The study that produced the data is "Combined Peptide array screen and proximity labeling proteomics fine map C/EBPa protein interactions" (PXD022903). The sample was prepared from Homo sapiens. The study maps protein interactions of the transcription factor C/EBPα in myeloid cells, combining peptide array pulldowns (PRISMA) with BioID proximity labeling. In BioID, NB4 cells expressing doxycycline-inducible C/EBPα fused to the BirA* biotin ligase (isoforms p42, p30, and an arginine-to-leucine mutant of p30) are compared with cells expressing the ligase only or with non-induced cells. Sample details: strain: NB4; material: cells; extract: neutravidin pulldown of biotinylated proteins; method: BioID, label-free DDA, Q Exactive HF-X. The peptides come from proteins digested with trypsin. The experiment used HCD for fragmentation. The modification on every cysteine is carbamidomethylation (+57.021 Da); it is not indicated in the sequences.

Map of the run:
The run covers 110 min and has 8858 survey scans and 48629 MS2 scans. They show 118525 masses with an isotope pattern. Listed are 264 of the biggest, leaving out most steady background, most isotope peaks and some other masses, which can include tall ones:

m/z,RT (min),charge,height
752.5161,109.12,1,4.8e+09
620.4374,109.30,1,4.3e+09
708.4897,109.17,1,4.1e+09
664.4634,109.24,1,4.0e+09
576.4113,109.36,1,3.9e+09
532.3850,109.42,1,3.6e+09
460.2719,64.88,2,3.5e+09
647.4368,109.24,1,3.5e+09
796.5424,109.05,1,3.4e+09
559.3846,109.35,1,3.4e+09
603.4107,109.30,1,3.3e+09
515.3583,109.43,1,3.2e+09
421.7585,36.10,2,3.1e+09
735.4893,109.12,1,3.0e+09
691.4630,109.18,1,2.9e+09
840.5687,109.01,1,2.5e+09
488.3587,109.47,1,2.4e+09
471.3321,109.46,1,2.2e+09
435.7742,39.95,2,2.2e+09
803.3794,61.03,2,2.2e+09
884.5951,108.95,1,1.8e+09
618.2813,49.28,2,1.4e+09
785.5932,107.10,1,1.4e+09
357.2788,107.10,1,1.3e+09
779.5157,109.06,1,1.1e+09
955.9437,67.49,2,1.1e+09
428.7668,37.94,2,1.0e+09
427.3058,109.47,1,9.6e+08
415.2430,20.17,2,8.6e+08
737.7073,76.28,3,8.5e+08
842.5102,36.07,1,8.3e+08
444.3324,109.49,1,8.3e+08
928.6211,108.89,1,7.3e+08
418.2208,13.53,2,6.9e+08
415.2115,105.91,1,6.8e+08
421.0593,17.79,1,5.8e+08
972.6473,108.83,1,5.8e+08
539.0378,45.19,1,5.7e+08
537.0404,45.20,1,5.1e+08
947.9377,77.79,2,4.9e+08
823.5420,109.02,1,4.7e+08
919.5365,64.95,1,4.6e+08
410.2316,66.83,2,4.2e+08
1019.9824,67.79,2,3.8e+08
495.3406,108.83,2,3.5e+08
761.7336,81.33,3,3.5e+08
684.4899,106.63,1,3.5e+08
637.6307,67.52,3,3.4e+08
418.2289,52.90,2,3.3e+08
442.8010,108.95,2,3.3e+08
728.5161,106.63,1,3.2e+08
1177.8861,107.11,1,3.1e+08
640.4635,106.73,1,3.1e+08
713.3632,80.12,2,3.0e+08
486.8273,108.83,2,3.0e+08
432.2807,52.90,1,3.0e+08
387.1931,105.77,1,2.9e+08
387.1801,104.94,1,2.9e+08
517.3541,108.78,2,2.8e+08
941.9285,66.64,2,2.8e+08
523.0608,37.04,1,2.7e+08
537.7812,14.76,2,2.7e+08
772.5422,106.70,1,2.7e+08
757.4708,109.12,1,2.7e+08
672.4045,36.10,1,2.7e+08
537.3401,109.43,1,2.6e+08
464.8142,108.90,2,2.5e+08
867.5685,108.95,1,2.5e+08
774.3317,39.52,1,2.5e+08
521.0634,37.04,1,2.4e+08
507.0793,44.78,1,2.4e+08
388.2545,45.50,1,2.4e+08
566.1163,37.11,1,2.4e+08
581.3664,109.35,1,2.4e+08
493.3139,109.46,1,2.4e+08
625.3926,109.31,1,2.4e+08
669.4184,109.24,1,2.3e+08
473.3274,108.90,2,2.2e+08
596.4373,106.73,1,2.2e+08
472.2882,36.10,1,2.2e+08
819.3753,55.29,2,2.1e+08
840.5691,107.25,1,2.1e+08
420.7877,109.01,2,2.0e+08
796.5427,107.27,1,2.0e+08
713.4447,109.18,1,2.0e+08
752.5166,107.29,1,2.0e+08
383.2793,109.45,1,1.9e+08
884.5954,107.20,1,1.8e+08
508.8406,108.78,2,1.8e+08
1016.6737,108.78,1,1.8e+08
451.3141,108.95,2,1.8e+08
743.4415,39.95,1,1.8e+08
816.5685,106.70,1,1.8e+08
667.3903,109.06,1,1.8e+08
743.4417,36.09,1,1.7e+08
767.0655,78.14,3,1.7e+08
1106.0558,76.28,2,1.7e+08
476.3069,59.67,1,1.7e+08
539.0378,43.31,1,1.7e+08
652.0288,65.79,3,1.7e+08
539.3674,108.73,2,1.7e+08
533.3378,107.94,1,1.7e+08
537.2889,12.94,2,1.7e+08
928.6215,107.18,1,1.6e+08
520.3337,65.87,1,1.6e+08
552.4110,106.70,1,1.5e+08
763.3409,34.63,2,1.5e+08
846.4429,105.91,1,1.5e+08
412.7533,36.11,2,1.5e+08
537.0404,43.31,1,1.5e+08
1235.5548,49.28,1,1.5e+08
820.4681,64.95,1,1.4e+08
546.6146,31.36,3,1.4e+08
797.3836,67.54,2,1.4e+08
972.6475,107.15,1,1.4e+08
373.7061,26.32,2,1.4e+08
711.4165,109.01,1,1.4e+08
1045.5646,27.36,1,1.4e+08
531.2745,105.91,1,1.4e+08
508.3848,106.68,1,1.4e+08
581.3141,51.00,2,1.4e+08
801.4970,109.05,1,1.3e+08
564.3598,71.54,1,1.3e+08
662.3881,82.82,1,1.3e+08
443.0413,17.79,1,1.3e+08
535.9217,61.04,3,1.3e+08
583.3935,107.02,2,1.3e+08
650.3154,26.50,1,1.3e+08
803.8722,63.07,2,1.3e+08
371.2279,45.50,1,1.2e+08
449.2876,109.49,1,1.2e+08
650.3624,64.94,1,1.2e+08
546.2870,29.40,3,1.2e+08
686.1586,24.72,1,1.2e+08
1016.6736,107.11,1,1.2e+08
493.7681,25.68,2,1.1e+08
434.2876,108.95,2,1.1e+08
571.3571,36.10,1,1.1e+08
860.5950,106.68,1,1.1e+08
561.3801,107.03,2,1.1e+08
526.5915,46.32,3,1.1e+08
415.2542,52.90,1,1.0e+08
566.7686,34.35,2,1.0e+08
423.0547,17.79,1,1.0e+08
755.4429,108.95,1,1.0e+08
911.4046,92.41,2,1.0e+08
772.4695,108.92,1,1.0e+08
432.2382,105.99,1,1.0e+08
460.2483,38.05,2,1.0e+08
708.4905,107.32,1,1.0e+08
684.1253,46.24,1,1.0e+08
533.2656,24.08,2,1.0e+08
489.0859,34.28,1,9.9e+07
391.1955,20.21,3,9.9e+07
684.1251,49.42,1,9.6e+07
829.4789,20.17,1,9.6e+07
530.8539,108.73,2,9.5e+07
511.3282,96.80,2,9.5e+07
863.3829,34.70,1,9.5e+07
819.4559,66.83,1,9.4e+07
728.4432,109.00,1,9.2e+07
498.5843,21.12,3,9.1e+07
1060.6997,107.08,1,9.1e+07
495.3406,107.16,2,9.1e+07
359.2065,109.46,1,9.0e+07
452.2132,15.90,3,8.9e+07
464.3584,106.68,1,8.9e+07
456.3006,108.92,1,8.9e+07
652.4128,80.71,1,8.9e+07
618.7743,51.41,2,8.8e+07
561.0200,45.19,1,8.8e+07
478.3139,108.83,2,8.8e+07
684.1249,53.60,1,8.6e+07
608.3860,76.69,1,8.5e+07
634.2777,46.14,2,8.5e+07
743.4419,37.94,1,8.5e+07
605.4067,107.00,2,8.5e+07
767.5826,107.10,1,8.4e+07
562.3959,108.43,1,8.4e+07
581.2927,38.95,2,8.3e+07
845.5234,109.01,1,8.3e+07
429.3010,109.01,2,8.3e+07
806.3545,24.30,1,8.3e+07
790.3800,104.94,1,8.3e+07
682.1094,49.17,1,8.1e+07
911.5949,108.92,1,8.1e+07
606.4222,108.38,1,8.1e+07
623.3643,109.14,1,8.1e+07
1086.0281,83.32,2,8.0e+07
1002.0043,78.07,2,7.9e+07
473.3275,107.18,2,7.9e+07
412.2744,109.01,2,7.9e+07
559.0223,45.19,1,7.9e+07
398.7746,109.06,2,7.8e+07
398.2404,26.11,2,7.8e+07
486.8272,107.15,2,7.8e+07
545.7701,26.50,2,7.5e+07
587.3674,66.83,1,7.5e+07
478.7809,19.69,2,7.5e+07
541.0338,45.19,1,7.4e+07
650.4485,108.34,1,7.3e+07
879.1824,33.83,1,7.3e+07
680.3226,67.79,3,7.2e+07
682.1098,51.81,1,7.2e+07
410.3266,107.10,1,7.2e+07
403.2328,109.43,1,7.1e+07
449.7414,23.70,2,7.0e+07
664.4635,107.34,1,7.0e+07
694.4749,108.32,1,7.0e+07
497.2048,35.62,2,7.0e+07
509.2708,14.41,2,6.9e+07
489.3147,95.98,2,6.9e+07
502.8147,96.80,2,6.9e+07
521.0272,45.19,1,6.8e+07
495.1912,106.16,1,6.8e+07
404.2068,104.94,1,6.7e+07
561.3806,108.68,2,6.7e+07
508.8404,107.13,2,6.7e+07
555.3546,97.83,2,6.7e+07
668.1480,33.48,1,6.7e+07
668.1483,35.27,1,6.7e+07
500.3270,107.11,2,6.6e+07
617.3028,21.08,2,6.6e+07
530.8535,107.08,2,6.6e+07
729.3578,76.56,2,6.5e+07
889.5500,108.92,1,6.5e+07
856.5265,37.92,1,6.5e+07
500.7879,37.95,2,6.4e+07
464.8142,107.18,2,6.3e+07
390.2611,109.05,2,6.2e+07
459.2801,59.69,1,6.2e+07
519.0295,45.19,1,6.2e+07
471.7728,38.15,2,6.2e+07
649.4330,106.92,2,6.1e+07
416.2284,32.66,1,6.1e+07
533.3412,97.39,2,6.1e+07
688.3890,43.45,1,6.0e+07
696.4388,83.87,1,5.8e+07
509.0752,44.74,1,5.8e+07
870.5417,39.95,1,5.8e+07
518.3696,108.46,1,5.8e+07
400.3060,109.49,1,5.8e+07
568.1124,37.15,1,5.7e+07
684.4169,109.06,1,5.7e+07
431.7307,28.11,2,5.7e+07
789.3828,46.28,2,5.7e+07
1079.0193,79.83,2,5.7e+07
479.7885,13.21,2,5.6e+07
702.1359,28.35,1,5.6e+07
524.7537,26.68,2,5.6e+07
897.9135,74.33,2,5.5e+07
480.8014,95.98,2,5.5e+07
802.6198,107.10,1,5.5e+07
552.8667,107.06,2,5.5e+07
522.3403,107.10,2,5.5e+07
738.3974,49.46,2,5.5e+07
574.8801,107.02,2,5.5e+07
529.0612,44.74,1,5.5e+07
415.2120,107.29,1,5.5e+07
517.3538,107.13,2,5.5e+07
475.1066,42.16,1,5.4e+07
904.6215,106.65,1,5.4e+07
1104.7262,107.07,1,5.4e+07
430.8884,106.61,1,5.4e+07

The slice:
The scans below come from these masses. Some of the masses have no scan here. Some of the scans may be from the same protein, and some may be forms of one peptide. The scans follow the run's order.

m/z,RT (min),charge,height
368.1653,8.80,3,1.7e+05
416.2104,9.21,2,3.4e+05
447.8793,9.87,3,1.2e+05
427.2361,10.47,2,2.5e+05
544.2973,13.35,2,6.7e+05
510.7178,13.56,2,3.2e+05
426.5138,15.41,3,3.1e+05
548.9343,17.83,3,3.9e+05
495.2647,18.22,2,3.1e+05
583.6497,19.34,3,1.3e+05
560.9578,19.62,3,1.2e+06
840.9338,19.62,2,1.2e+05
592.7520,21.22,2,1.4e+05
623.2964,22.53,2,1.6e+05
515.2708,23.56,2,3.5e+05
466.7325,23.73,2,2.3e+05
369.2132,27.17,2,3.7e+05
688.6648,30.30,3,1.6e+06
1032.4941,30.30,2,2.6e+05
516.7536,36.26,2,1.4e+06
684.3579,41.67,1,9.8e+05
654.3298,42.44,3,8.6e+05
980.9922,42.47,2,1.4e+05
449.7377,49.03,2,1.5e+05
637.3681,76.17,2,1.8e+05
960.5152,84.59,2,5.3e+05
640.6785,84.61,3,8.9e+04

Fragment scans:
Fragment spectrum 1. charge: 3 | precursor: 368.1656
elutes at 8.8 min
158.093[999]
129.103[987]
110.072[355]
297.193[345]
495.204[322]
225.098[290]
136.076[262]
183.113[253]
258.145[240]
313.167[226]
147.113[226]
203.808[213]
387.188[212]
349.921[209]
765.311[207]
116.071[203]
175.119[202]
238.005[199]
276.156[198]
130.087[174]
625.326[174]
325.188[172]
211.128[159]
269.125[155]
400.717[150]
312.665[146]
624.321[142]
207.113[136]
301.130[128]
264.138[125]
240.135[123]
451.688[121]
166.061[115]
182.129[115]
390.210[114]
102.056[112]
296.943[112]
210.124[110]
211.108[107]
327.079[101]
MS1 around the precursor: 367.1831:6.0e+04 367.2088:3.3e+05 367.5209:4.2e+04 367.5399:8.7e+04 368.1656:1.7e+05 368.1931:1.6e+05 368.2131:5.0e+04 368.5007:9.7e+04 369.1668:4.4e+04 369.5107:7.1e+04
Fragment matches: 147.113 is y1 +K | 276.156 is y2 +E | 765.311 is y6 | 451.688 is y7++ +H | 495.204 is y8++ +S | 129.103 is y1-H2O | 130.087 is y1-NH3 | 258.145 is y2-H2O | 387.188 is y3-H2O | 183.113 is b2-H2O | 102.056 is immonium E | 110.072 is immonium H
Call: LSHDNMEEK - confident, 99%
Source protein: Serine/threonine-protein phosphatase 1 regulatory subunit 10 (PPP1R10, Q96QC0)

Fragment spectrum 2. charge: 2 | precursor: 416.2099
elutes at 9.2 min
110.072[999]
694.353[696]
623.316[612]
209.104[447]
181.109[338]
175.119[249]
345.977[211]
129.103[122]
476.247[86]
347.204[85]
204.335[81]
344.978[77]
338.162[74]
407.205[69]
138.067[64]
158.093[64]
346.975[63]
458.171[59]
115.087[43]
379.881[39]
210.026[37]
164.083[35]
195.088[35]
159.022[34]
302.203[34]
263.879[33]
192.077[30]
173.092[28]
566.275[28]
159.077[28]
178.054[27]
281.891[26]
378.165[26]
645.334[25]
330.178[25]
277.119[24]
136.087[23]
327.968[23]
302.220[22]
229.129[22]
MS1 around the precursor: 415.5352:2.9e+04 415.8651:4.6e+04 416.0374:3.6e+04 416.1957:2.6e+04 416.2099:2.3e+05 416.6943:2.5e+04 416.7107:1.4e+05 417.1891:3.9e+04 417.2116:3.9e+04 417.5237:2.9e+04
Fragment matches: 175.119 is y1 +R | 347.204 is y3 +TA | 476.247 is y4 +E | 623.316 is y5 +F | 694.353 is y6 +A | 209.104 is b2 +HA | 158.093 is y1-NH3 | 229.129 is y2-NH3 | 330.178 is y3-NH3 | 338.162 is b3-H2O | 181.109 is a2 | 407.205 is precursor-H2O++ | 173.092 is int(TA) | 277.119 is int(FE) | 378.165 is int(FET) | 110.072 is immonium H
Call: HAFETAR - confident, 99%
Source protein: Serine/threonine-protein phosphatase 1 regulatory subunit 10 (PPP1R10, Q96QC0)

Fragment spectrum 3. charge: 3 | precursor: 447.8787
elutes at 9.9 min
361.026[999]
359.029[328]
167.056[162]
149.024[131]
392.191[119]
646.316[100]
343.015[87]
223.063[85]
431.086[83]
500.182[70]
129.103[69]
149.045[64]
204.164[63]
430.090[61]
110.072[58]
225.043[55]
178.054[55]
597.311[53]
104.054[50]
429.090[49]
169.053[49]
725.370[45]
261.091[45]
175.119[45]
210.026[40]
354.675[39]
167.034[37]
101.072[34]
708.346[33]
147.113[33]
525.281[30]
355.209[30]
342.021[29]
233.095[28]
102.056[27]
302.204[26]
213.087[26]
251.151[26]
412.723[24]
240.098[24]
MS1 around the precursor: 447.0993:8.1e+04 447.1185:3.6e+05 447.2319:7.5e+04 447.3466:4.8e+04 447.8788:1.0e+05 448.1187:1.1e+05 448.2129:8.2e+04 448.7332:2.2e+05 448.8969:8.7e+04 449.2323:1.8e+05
Fragment matches: 147.113 is y1 +K | 355.209 is y3 +HA | 597.311 is y5 +NQ | 725.370 is y6 +Q | 412.723 is y7++ +V | 129.103 is y1-H2O | 708.346 is y6-NH3 | 354.675 is y6-NH3++ | 240.098 is b2-H2O | 500.182 is b4-H2O | 101.072 is a1 | 102.056 is immonium E | 104.054 is immonium M | 110.072 is immonium H
Call: QEMEVQNQHAK - fairly confident, 90%
Source protein: Nibrin (NBN, O60934)

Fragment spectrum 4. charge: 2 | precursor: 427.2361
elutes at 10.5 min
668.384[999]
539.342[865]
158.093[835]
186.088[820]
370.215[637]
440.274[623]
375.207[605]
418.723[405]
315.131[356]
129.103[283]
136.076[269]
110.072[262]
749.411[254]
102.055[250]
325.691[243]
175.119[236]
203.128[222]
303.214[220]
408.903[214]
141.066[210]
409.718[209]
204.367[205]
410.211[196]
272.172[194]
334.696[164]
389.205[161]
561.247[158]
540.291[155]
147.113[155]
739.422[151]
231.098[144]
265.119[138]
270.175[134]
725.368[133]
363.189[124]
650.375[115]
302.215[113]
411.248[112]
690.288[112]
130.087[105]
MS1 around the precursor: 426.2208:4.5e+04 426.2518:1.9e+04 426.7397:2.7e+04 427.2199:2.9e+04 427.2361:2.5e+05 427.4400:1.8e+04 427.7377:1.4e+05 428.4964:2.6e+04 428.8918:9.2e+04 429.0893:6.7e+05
Fragment matches: 175.119 is y1 +R | 411.248 is y3 +HV | 540.291 is y4 +E | 668.384 is y5 +K | 334.696 is y5++ | 739.422 is y6 +A | 370.215 is y6++ | 186.088 is b2 +NA | 650.375 is y5-H2O | 325.691 is y5-H2O++ | 158.093 is a2 | 418.723 is precursor-NH3++ | 102.055 is immonium E | 110.072 is immonium H
Call: NAKEHVR - fairly confident, 95%
Source protein: Zinc finger homeobox protein 4 (ZFHX4, Q86UP3)

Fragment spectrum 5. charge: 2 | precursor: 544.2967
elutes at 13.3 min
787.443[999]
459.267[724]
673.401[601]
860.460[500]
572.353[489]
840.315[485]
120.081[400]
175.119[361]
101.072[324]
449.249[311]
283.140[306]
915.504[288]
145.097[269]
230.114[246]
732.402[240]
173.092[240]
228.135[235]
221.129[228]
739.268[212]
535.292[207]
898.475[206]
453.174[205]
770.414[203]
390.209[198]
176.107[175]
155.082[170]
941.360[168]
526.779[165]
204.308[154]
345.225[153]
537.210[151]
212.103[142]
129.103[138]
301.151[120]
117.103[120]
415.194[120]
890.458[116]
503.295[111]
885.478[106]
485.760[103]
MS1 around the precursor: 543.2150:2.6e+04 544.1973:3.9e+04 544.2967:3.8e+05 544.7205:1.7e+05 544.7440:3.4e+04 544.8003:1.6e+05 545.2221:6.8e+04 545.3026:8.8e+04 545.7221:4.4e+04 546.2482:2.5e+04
Fragment matches: 175.119 is y1 +R | 787.443 is y8 | 915.504 is y10 +GA | 173.092 is b2 +AT | 230.114 is b3 +G | 301.151 is b4 +A | 770.414 is y8-NH3 | 898.475 is y10-NH3 | 449.249 is y10-H2O++ | 155.082 is b2-H2O | 212.103 is b3-H2O | 283.140 is b4-H2O | 145.097 is a2 | 535.292 is precursor-H2O++
Call: ATGAAAAEAKAR - fairly confident, 90%
Source protein: ATP-binding cassette sub-family F member 1 (ABCF1, Q8NE71)
Apparently also in the isolation window: FTTSDSCDR, charge 2, m/z 544.72; its peaks: 537.210 is y4 | 739.268 is y6 | 840.315 is y7 | 941.360 is y8

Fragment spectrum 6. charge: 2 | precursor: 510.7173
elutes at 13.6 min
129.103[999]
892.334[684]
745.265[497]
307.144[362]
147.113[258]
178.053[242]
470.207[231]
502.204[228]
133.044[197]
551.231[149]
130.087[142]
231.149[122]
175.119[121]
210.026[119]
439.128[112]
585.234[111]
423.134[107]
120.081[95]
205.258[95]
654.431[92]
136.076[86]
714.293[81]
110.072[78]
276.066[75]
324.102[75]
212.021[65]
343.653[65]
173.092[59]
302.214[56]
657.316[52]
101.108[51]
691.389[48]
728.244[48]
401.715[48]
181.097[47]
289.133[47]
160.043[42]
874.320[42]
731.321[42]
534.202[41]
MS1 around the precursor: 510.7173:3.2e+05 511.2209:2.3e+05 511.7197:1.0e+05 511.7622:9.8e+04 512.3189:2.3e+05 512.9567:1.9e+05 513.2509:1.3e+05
Fragment matches: 147.113 is y1 +K | 307.144 is y2 +C | 470.207 is y3 +Y | 585.234 is y4 +D | 745.265 is y5 +C | 892.334 is y6 +F | 551.231 is b4 | 714.293 is b5 +Y | 874.320 is b6 +C | 129.103 is y1-H2O | 130.087 is y1-NH3 | 289.133 is y2-H2O | 728.244 is y5-NH3 | 534.202 is b4-NH3 | 101.108 is a1 | 502.204 is precursor-NH3++ | 276.066 is int(CD) | 324.102 is int(YC) | 423.134 is int(FCD) | 439.128 is int(CDY) | 120.081 is immonium F | 133.044 is immonium C(cam) | 136.076 is immonium Y
Call: KFCDYCK - confident, 99%
Source protein: WW domain-binding protein 4 (WBP4, O75554)

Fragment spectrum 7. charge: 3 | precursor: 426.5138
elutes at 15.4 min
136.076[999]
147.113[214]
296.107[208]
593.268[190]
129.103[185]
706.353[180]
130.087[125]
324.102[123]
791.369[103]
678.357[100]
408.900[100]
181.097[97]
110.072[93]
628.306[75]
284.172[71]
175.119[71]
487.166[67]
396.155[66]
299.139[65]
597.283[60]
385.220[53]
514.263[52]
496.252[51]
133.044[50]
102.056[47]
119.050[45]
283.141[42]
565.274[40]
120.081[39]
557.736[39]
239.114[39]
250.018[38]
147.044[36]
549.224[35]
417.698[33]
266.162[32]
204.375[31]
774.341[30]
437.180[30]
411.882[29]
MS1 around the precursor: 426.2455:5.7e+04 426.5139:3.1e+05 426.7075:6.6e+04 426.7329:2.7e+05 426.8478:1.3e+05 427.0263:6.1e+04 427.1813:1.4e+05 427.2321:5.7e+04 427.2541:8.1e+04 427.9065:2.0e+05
Fragment matches: 147.113 is y1 +K | 284.172 is y2 +H | 385.220 is y3 +T | 514.263 is y4 +E | 628.306 is y5 +N | 791.369 is y6 +Y | 557.736 is y8++ +CY | 324.102 is b2 +YC | 487.166 is b3 +Y | 129.103 is y1-H2O | 130.087 is y1-NH3 | 266.162 is y2-H2O | 496.252 is y4-H2O | 774.341 is y6-NH3 | 549.224 is y8-NH3++ | 296.107 is a2 | 239.114 is int(TH) | 102.056 is immonium E | 110.072 is immonium H | 133.044 is immonium C(cam) | 136.076 is immonium Y
Call: YCYYNETHK - confident, 99%
Source protein: RNA cytidine acetyltransferase (NAT10, Q9H0A0)

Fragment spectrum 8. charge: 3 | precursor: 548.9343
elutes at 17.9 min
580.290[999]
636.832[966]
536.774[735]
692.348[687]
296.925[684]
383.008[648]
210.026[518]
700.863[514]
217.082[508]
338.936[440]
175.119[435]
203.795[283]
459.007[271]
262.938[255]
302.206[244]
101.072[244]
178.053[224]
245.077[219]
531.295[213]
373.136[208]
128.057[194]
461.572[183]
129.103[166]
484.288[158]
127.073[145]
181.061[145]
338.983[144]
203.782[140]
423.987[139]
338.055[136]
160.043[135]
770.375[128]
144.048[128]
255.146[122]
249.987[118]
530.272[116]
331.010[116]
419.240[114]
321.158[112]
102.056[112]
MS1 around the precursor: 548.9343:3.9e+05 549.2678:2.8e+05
Fragment matches: 175.119 is y1 +R | 536.774 is y8++ | 580.290 is y9++ +S | 636.832 is y10++ +L | 700.863 is y11++ +Q | 245.077 is b2 +DE | 373.136 is b3 +Q | 692.348 is y11-NH3++ | 217.082 is a2 | 101.072 is immonium Q | 102.056 is immonium E
Call: DEQLSPEEEEKRR - fairly confident, 90%
Source protein: Fos-related antigen 2 (FOSL2, P15408)

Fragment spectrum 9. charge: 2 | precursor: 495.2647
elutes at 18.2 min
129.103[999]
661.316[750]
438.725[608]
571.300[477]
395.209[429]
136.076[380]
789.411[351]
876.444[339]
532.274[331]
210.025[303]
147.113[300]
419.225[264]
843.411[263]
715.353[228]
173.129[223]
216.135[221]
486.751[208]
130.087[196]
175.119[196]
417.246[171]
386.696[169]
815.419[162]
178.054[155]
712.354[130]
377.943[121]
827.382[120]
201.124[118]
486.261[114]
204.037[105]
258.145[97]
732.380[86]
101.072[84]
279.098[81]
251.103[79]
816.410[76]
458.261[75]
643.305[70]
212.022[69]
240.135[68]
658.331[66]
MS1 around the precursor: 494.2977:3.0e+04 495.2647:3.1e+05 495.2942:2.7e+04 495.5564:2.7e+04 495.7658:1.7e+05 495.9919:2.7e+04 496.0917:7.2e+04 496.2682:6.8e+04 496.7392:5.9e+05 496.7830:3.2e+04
Fragment matches: 147.113 is y1 +K | 419.225 is y4 +SGQ | 571.300 is b4 | 658.331 is b5 +S | 715.353 is b6 +G | 843.411 is b7 +Q | 129.103 is y1-H2O | 130.087 is y1-NH3 | 258.145 is y2-NH3 | 815.419 is a7 | 486.261 is precursor-H2O++ | 486.751 is precursor-NH3++ | 101.072 is immonium Q
Call: RLWDSGQK - fairly confident, 90%
Source protein: Nucleus accumbens-associated protein 1 (NACC1, Q96RE7)

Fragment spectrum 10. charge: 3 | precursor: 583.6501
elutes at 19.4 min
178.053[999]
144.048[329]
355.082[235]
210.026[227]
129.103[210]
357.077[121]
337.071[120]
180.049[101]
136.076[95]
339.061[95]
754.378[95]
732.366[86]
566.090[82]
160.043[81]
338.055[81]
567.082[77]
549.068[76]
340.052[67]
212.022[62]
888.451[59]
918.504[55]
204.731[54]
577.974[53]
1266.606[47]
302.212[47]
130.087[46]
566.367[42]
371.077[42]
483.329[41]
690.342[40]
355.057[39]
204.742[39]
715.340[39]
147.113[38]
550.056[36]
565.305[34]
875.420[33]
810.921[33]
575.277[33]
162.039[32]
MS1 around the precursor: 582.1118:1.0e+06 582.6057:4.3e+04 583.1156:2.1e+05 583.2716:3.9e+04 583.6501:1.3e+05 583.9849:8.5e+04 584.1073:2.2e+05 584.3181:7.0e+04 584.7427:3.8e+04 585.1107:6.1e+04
Fragment matches: 147.113 is y1 +K | 732.366 is y6 | 888.451 is y8 +GV | 1266.606 is y11 +TYN | 754.378 is y14++ +AAV | 810.921 is y15++ +L | 483.329 is b5 | 918.504 is b9 | 129.103 is y1-H2O | 130.087 is y1-NH3 | 715.340 is y6-NH3 | 566.367 is b6-H2O | 577.974 is precursor-NH3+++ | 136.076 is immonium Y
Call: KLAAVTYNGVDNNKNK - fairly confident, 90%
Source protein: Septin-7 (SEPTIN7, Q16181)

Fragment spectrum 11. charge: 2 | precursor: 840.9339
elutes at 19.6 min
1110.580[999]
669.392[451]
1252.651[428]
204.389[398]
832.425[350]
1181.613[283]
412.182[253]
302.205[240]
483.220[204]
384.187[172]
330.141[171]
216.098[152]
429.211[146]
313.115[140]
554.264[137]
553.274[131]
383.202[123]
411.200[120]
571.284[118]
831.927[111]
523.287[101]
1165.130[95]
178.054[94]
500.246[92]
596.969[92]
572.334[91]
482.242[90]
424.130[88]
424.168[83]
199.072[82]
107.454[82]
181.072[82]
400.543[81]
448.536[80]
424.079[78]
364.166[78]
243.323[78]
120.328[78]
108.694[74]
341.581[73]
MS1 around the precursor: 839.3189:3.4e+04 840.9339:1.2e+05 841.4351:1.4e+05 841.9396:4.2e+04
Fragment matches: 669.392 is y6 | 1110.580 is y11 | 1181.613 is y12 +A | 1252.651 is y13 +A | 216.098 is b2 +QS | 330.141 is b3 +N | 429.211 is b4 +V | 500.246 is b5 +A | 571.284 is b6 +A | 199.072 is b2-NH3 | 313.115 is b3-NH3 | 411.200 is b4-H2O | 412.182 is b4-NH3 | 483.220 is b5-NH3 | 553.274 is b6-H2O | 831.927 is precursor-H2O++ | 832.425 is precursor-NH3++ | 523.287 is int(PPAEK)
Call: QSNVAAPGDATPPAEKK - fairly confident, 90%
Source protein: Serine/threonine-protein phosphatase 1 regulatory subunit 10 (PPP1R10, Q96QC0)

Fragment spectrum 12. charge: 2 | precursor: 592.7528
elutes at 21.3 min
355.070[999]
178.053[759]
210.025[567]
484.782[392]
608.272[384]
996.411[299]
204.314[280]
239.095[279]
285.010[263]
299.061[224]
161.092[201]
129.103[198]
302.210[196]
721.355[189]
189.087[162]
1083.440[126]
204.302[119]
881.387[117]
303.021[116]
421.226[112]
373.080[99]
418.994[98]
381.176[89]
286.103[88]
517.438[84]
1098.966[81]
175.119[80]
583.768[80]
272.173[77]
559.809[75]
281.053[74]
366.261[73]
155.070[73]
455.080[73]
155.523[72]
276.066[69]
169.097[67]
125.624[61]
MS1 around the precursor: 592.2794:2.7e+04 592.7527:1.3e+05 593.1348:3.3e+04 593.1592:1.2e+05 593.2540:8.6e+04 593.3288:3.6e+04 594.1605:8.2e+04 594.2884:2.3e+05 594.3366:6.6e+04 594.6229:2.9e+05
Fragment matches: 608.272 is y6 | 721.355 is y7 +I | 881.387 is y8 +C | 996.411 is y9 +D | 1083.440 is y10 +S | 189.087 is b2 +TS | 129.103 is y1-H2O | 286.103 is b3-H2O | 161.092 is a2
Call: TSDCIGSEGMK - confident, 99%
Source protein: AT-rich interactive domain-containing protein 4A (ARID4A, P29374)

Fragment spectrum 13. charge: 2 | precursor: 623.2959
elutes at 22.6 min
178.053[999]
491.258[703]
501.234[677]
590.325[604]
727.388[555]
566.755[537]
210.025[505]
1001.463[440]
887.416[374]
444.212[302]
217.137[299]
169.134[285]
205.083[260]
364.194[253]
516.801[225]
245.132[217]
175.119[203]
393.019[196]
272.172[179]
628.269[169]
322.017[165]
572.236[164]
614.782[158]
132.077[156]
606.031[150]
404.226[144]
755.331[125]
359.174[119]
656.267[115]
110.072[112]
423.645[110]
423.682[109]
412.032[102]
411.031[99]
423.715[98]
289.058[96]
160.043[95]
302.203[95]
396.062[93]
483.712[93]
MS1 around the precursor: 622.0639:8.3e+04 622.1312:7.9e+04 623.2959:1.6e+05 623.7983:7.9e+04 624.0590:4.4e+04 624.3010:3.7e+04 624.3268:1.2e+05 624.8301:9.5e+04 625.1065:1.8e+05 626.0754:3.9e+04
Fragment matches: 175.119 is y1 +R | 404.226 is y4 +AGT | 491.258 is y5 +S | 590.325 is y6 +V | 727.388 is y7 +H | 364.194 is y7++ | 887.416 is y8 +C | 444.212 is y8++ | 1001.463 is y9 +N | 501.234 is y9++ | 566.755 is y10++ +M | 245.132 is b2 +LM | 359.174 is b3 +N | 656.267 is b5 +CH | 755.331 is b6 +V | 217.137 is a2 | 628.269 is a5 | 614.782 is precursor-NH3++ | 110.072 is immonium H
Call: LMNCHVSAGTR - confident, 99%
Source protein: Nucleus accumbens-associated protein 1 (NACC1, Q96RE7)

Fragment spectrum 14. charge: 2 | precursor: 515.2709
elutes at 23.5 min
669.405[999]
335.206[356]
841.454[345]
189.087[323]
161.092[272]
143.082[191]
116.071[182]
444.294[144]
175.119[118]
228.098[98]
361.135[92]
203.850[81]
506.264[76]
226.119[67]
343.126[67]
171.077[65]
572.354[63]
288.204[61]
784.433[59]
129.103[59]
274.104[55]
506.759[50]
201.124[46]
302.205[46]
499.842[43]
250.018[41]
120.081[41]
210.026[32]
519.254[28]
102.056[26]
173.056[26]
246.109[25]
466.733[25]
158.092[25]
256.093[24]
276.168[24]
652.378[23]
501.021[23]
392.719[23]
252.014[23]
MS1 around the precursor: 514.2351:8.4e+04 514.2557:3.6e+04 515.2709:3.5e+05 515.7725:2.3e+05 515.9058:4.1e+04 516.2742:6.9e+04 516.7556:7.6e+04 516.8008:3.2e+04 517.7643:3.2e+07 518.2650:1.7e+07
Fragment matches: 175.119 is y1 +R | 288.204 is y2 +I | 444.294 is y4 +GV | 572.354 is y5 +Q | 669.405 is y6 +P | 335.206 is y6++ | 784.433 is y7 +D | 392.719 is y7++ | 841.454 is y8 +G | 189.087 is b2 +ST | 246.109 is b3 +G | 361.135 is b4 +D | 158.092 is y1-NH3 | 652.378 is y6-NH3 | 171.077 is b2-H2O | 228.098 is b3-H2O | 343.126 is b4-H2O | 161.092 is a2 | 506.264 is precursor-H2O++ | 506.759 is precursor-NH3++ | 173.056 is int(GD) | 226.119 is int(PQ) | 256.093 is int(TGD-H2O) | 274.104 is int(TGD)
Call: STGDPQGVIR - confident, 99%
Source protein: Tyrosine-protein kinase BTK (BTK, Q06187)

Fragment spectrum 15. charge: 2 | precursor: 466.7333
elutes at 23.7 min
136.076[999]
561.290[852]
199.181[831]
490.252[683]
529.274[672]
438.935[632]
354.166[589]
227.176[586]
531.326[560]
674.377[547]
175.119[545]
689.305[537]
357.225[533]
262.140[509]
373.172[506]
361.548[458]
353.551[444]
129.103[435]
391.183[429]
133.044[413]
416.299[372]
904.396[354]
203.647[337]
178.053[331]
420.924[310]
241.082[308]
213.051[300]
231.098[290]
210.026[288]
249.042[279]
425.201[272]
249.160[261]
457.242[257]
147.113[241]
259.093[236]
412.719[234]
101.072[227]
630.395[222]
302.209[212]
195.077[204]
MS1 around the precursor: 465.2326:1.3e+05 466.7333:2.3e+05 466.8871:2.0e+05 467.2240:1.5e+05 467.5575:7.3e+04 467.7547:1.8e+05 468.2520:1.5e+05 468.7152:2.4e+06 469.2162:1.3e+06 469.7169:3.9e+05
Fragment matches: 147.113 is y1 +K | 262.140 is y2 +D | 391.183 is y3 +E | 490.252 is y4 +V | 561.290 is y5 +A | 674.377 is y6 +L | 259.093 is b2 +EE | 129.103 is y1-H2O | 373.172 is y3-H2O | 241.082 is b2-H2O | 354.166 is b3-H2O | 425.201 is b4-H2O | 231.098 is a2
Call: EELAVEDK - confident, 99%
Source protein: ATP-binding cassette sub-family F member 1 (ABCF1, Q8NE71)

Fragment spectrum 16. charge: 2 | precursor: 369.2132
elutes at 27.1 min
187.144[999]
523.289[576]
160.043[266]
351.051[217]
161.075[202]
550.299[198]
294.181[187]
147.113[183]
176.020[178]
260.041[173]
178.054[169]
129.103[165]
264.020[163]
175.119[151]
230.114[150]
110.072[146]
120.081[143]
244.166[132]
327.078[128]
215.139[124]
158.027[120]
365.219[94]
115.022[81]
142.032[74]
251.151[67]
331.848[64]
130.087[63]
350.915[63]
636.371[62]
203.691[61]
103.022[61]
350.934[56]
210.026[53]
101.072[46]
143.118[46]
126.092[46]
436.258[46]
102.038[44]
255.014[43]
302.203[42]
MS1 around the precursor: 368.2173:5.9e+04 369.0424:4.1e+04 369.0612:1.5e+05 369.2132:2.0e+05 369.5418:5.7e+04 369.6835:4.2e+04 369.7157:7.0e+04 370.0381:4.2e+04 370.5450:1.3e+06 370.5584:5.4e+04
Fragment matches: 147.113 is y1 +K | 294.181 is y2 +F | 365.219 is y3 +A | 436.258 is y4 +A | 523.289 is y5 +S | 636.371 is y6 +L | 215.139 is b2 +TL | 129.103 is y1-H2O | 130.087 is y1-NH3 | 187.144 is a2 | 230.114 is int(SAA) | 120.081 is immonium F
Call: TLSAAFK - confident, 99%
Source protein: Dimethyladenosine transferase (DIMT1, Q9UNQ2)

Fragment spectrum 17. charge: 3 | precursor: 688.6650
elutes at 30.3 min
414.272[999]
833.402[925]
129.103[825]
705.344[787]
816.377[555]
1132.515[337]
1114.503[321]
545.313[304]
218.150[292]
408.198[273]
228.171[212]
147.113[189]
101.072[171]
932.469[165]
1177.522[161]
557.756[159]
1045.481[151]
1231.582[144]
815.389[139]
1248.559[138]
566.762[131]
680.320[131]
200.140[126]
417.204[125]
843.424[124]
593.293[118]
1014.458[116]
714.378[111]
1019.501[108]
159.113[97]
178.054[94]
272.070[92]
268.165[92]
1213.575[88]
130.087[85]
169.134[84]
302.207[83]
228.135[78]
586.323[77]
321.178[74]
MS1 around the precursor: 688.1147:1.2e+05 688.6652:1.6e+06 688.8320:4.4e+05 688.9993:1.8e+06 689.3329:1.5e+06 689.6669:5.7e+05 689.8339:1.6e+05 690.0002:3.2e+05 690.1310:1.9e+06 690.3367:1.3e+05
Fragment matches: 147.113 is y1 +K | 218.150 is y2 +A | 159.113 is y3++ +V | 414.272 is y4 +P | 545.313 is y5 +M | 705.344 is y6 +C | 833.402 is y7 +Q | 417.204 is y7++ | 932.469 is y8 +V | 1019.501 is y9 +S | 228.171 is b2 +VK | 586.323 is b5 +TEQ | 714.378 is b6 +Q | 843.424 is b7 +E | 1045.481 is b9 +SD | 1132.515 is b10 +S | 566.762 is b10++ | 1231.582 is b11 +V | 680.320 is b12++ +Q | 129.103 is y1-H2O | 130.087 is y1-NH3 | 816.377 is y7-NH3 | 1114.503 is b10-H2O | 557.756 is b10-H2O++ | 1213.575 is b11-H2O | 228.135 is int(VQ) | 268.165 is int(PVA) | 101.072 is immonium Q
Call: VKTEQQESDSVQCMPVAK - confident, 99%
Source protein: Nucleus accumbens-associated protein 1 (NACC1, Q96RE7)
Apparently also in the isolation window: KAYGGAYDVMSSK, charge 2, m/z 688.83; its peaks: 200.140 is b2 | 321.178 is y3 | 1014.458 is y10 | 1177.522 is y11 | 1248.559 is y12

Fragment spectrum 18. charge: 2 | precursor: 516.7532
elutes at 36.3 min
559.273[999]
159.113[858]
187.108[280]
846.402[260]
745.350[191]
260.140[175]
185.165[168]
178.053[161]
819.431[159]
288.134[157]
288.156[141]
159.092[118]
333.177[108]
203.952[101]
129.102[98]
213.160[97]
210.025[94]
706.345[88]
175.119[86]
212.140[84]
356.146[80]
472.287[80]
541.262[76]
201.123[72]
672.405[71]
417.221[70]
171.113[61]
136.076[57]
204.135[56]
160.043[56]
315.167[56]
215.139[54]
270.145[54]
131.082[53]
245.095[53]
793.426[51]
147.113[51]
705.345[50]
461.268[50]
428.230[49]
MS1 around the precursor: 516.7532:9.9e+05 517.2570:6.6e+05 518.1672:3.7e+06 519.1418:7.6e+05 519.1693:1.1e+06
Fragment matches: 147.113 is y1 +K | 204.135 is y2 +G | 333.177 is y3 +E | 559.273 is y5 +PE | 745.350 is y6 +W | 846.402 is y7 +T | 187.108 is b2 +SV | 288.156 is b3 +T | 129.102 is y1-H2O | 315.167 is y3-H2O | 541.262 is y5-H2O | 270.145 is b3-H2O | 159.113 is a2 | 201.123 is int(VT) | 260.140 is int(TW-CO) | 288.134 is int(TW) | 356.146 is int(PEE) | 159.092 is immonium W
Call: SVTWPEEGK - confident, 99%
Source protein: Serine/threonine-protein phosphatase 1 regulatory subunit 10 (PPP1R10, Q96QC0)

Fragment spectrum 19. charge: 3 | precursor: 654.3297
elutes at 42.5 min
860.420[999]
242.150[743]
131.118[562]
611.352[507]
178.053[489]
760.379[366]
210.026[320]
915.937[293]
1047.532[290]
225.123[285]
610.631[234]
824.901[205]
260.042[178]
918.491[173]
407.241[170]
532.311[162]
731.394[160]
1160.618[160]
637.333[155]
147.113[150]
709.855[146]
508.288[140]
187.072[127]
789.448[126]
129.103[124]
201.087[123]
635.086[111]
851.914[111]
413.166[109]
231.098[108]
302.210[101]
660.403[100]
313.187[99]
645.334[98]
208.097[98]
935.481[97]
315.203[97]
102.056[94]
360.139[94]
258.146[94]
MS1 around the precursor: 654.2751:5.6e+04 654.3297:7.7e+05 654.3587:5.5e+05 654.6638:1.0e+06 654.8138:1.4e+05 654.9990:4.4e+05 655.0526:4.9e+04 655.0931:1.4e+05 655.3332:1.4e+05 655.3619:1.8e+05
Fragment matches: 147.113 is y1 +K | 532.311 is y5 | 660.403 is y6 +K | 789.448 is y7 +E | 918.491 is y8 +E | 1047.532 is y9 +E | 1160.618 is y10 +L | 645.334 is y11++ +E | 709.855 is y12++ +E | 760.379 is y13++ +T | 824.901 is y14++ +E | 860.420 is y15++ +A | 242.150 is b2 +LQ | 313.187 is b3 +A | 129.103 is y1-H2O | 258.146 is y2-NH3 | 851.914 is y15-NH3++ | 915.937 is y16-NH3++ | 225.123 is b2-NH3 | 201.087 is int(AE) | 231.098 is int(ET) | 360.139 is int(ETE) | 102.056 is immonium E
Call: LQAETEELEEEKSGLQK - confident, 99%
Source protein: Fos-related antigen 2 (FOSL2, P15408)

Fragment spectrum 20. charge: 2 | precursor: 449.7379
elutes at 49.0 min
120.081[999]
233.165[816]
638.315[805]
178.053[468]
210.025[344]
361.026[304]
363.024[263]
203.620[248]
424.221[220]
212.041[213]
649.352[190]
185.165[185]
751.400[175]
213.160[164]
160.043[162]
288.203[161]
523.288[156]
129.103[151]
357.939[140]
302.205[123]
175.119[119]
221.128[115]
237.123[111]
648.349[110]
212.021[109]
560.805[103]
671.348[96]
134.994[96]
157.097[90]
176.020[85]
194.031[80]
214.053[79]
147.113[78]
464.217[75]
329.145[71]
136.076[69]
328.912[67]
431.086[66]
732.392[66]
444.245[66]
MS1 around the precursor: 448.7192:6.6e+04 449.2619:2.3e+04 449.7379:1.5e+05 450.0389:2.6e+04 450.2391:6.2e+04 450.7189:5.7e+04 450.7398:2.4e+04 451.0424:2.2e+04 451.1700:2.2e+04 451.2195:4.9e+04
Fragment matches: 147.113 is y1 +K | 424.221 is y4 +GGY | 523.288 is y5 +V | 638.315 is y6 +D | 751.400 is y7 +I | 129.103 is y1-H2O | 233.165 is a2 | 157.097 is int(VG) | 329.145 is int(DVGG) | 120.081 is immonium F | 136.076 is immonium Y
Call: FIDVGGYK - confident, 99%
Source protein: Serine/threonine-protein phosphatase 1 regulatory subunit 10 (PPP1R10, Q96QC0)

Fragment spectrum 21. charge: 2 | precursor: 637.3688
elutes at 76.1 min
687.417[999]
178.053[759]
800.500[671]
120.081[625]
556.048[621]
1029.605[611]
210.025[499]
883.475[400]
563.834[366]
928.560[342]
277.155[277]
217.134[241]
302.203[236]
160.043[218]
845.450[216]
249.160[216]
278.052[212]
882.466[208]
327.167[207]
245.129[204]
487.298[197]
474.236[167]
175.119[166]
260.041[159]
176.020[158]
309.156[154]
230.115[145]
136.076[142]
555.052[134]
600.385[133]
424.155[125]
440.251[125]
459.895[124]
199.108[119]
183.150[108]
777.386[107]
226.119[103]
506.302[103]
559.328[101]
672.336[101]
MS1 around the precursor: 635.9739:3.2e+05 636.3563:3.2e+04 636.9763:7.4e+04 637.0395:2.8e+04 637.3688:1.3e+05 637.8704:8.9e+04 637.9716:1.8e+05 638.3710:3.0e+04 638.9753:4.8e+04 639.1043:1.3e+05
Fragment matches: 175.119 is y1 +R | 487.298 is y4 +AQL | 600.385 is y5 +L | 687.417 is y6 +S | 800.500 is y7 +I | 928.560 is y8 +Q | 1029.605 is y9 +T | 563.834 is y10++ +P | 245.129 is b2 +FP | 474.236 is b4 +TQ | 506.302 is y9-H2O++ | 217.134 is a2 | 199.108 is int(PT) | 230.115 is int(TQ) | 309.156 is int(PTQ-H2O) | 327.167 is int(PTQ) | 440.251 is int(PTQI) | 120.081 is immonium F
Call: FPTQISLAQLR - confident, 99%
Source protein: Transcription intermediary factor 1-alpha (TRIM24, O15164)

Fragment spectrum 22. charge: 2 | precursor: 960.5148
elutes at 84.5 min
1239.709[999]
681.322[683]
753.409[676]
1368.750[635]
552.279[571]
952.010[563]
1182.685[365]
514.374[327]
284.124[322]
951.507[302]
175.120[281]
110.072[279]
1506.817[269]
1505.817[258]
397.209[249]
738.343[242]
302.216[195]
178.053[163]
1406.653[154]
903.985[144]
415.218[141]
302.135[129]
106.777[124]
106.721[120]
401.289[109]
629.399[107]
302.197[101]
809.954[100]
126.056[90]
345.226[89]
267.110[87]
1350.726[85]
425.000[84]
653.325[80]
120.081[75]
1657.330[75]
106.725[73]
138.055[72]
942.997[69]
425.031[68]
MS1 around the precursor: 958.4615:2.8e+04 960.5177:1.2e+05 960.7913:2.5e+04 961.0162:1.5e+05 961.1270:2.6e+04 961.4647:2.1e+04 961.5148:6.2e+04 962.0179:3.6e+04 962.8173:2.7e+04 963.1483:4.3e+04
Fragment matches: 175.120 is y1 +R | 401.289 is y3 +LI | 514.374 is y4 +L | 629.399 is y5 +D | 1182.685 is y10 | 1239.709 is y11 +G | 1368.750 is y12 +E | 1505.817 is y13 +H | 753.409 is y13++ | 809.954 is y14++ +L | 903.985 is y16++ +TS | 302.135 is b3 +(+42.01)-ATS | 415.218 is b4 +L | 552.279 is b5 +H | 681.322 is b6 +E | 738.343 is b7 +G | 1406.653 is b13 | 1350.726 is y12-H2O | 284.124 is b3-H2O | 397.209 is b4-H2O | 653.325 is a6 | 951.507 is precursor-H2O++ | 952.010 is precursor-NH3++ | 267.110 is int(HE) | 110.072 is immonium H | 1506.817 is y13 iso1
Call: (+42.01)-ATSLHEGPTNQLDLLIR - confident, 99%
Source protein: Isoform 2 of ETS-related transcription factor Elf-2 (ELF2, Q15723-2)

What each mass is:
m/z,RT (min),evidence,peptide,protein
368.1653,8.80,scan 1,LSHDNMEEK,PPP1R10
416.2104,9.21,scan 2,HAFETAR,PPP1R10
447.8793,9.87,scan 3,QEMEVQNQHAK,NBN
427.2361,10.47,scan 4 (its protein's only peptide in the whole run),NAKEHVR,ZFHX4 (rests on one peptide)
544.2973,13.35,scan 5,ATGAAAAEAKAR,ABCF1
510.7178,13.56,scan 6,KFCDYCK,WBP4
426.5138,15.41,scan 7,YCYYNETHK,NAT10
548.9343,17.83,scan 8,DEQLSPEEEEKRR,FOSL2
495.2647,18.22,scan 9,RLWDSGQK,NACC1
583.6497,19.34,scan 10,KLAAVTYNGVDNNKNK,SEPTIN7
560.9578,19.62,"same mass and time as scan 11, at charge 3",QSNVAAPGDATPPAEKK,PPP1R10
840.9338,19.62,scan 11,QSNVAAPGDATPPAEKK,PPP1R10
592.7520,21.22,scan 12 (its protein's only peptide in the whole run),TSDCIGSEGMK,ARID4A (rests on one peptide)
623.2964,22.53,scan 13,LMNCHVSAGTR,NACC1
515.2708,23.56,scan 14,STGDPQGVIR,BTK
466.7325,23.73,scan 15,EELAVEDK,ABCF1
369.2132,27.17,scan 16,TLSAAFK,DIMT1
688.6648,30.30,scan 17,VKTEQQESDSVQCMPVAK,NACC1
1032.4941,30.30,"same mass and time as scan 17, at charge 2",VKTEQQESDSVQCMPVAK,NACC1
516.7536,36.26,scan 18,SVTWPEEGK,PPP1R10
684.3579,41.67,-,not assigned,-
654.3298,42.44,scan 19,LQAETEELEEEKSGLQK,FOSL2
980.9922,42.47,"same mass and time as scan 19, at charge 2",LQAETEELEEEKSGLQK,FOSL2
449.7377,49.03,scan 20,FIDVGGYK,PPP1R10
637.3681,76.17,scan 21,FPTQISLAQLR,TRIM24
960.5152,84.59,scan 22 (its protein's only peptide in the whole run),(+42.01)-ATSLHEGPTNQLDLLIR,ELF2 (rests on one peptide)
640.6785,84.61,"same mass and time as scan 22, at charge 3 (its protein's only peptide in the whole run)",(+42.01)-ATSLHEGPTNQLDLLIR,ELF2 (rests on one peptide)

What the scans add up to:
- Scans 1, 2, 11, 18 and 20: 5 peptides of Serine/threonine-protein phosphatase 1 regulatory subunit 10 (PPP1R10, Q96QC0). These scans cover residues 66-73, 246-262, 398-406, 442-448 and 450-458 of its 940 residues.
- Scans 5 and 15: 2 peptides of ATP-binding cassette sub-family F member 1 (ABCF1, Q8NE71). These scans cover residues 43-50 and 421-432 of its 845 residues.
- Scans 8 and 19: 2 peptides of Fos-related antigen 2 (FOSL2, P15408). These scans cover residues 116-128 and 152-168 of its 326 residues.
- Scans 9, 13 and 17: 3 peptides of Nucleus accumbens-associated protein 1 (NACC1, Q96RE7). These scans cover residues 166-191 and 384-394 of its 527 residues.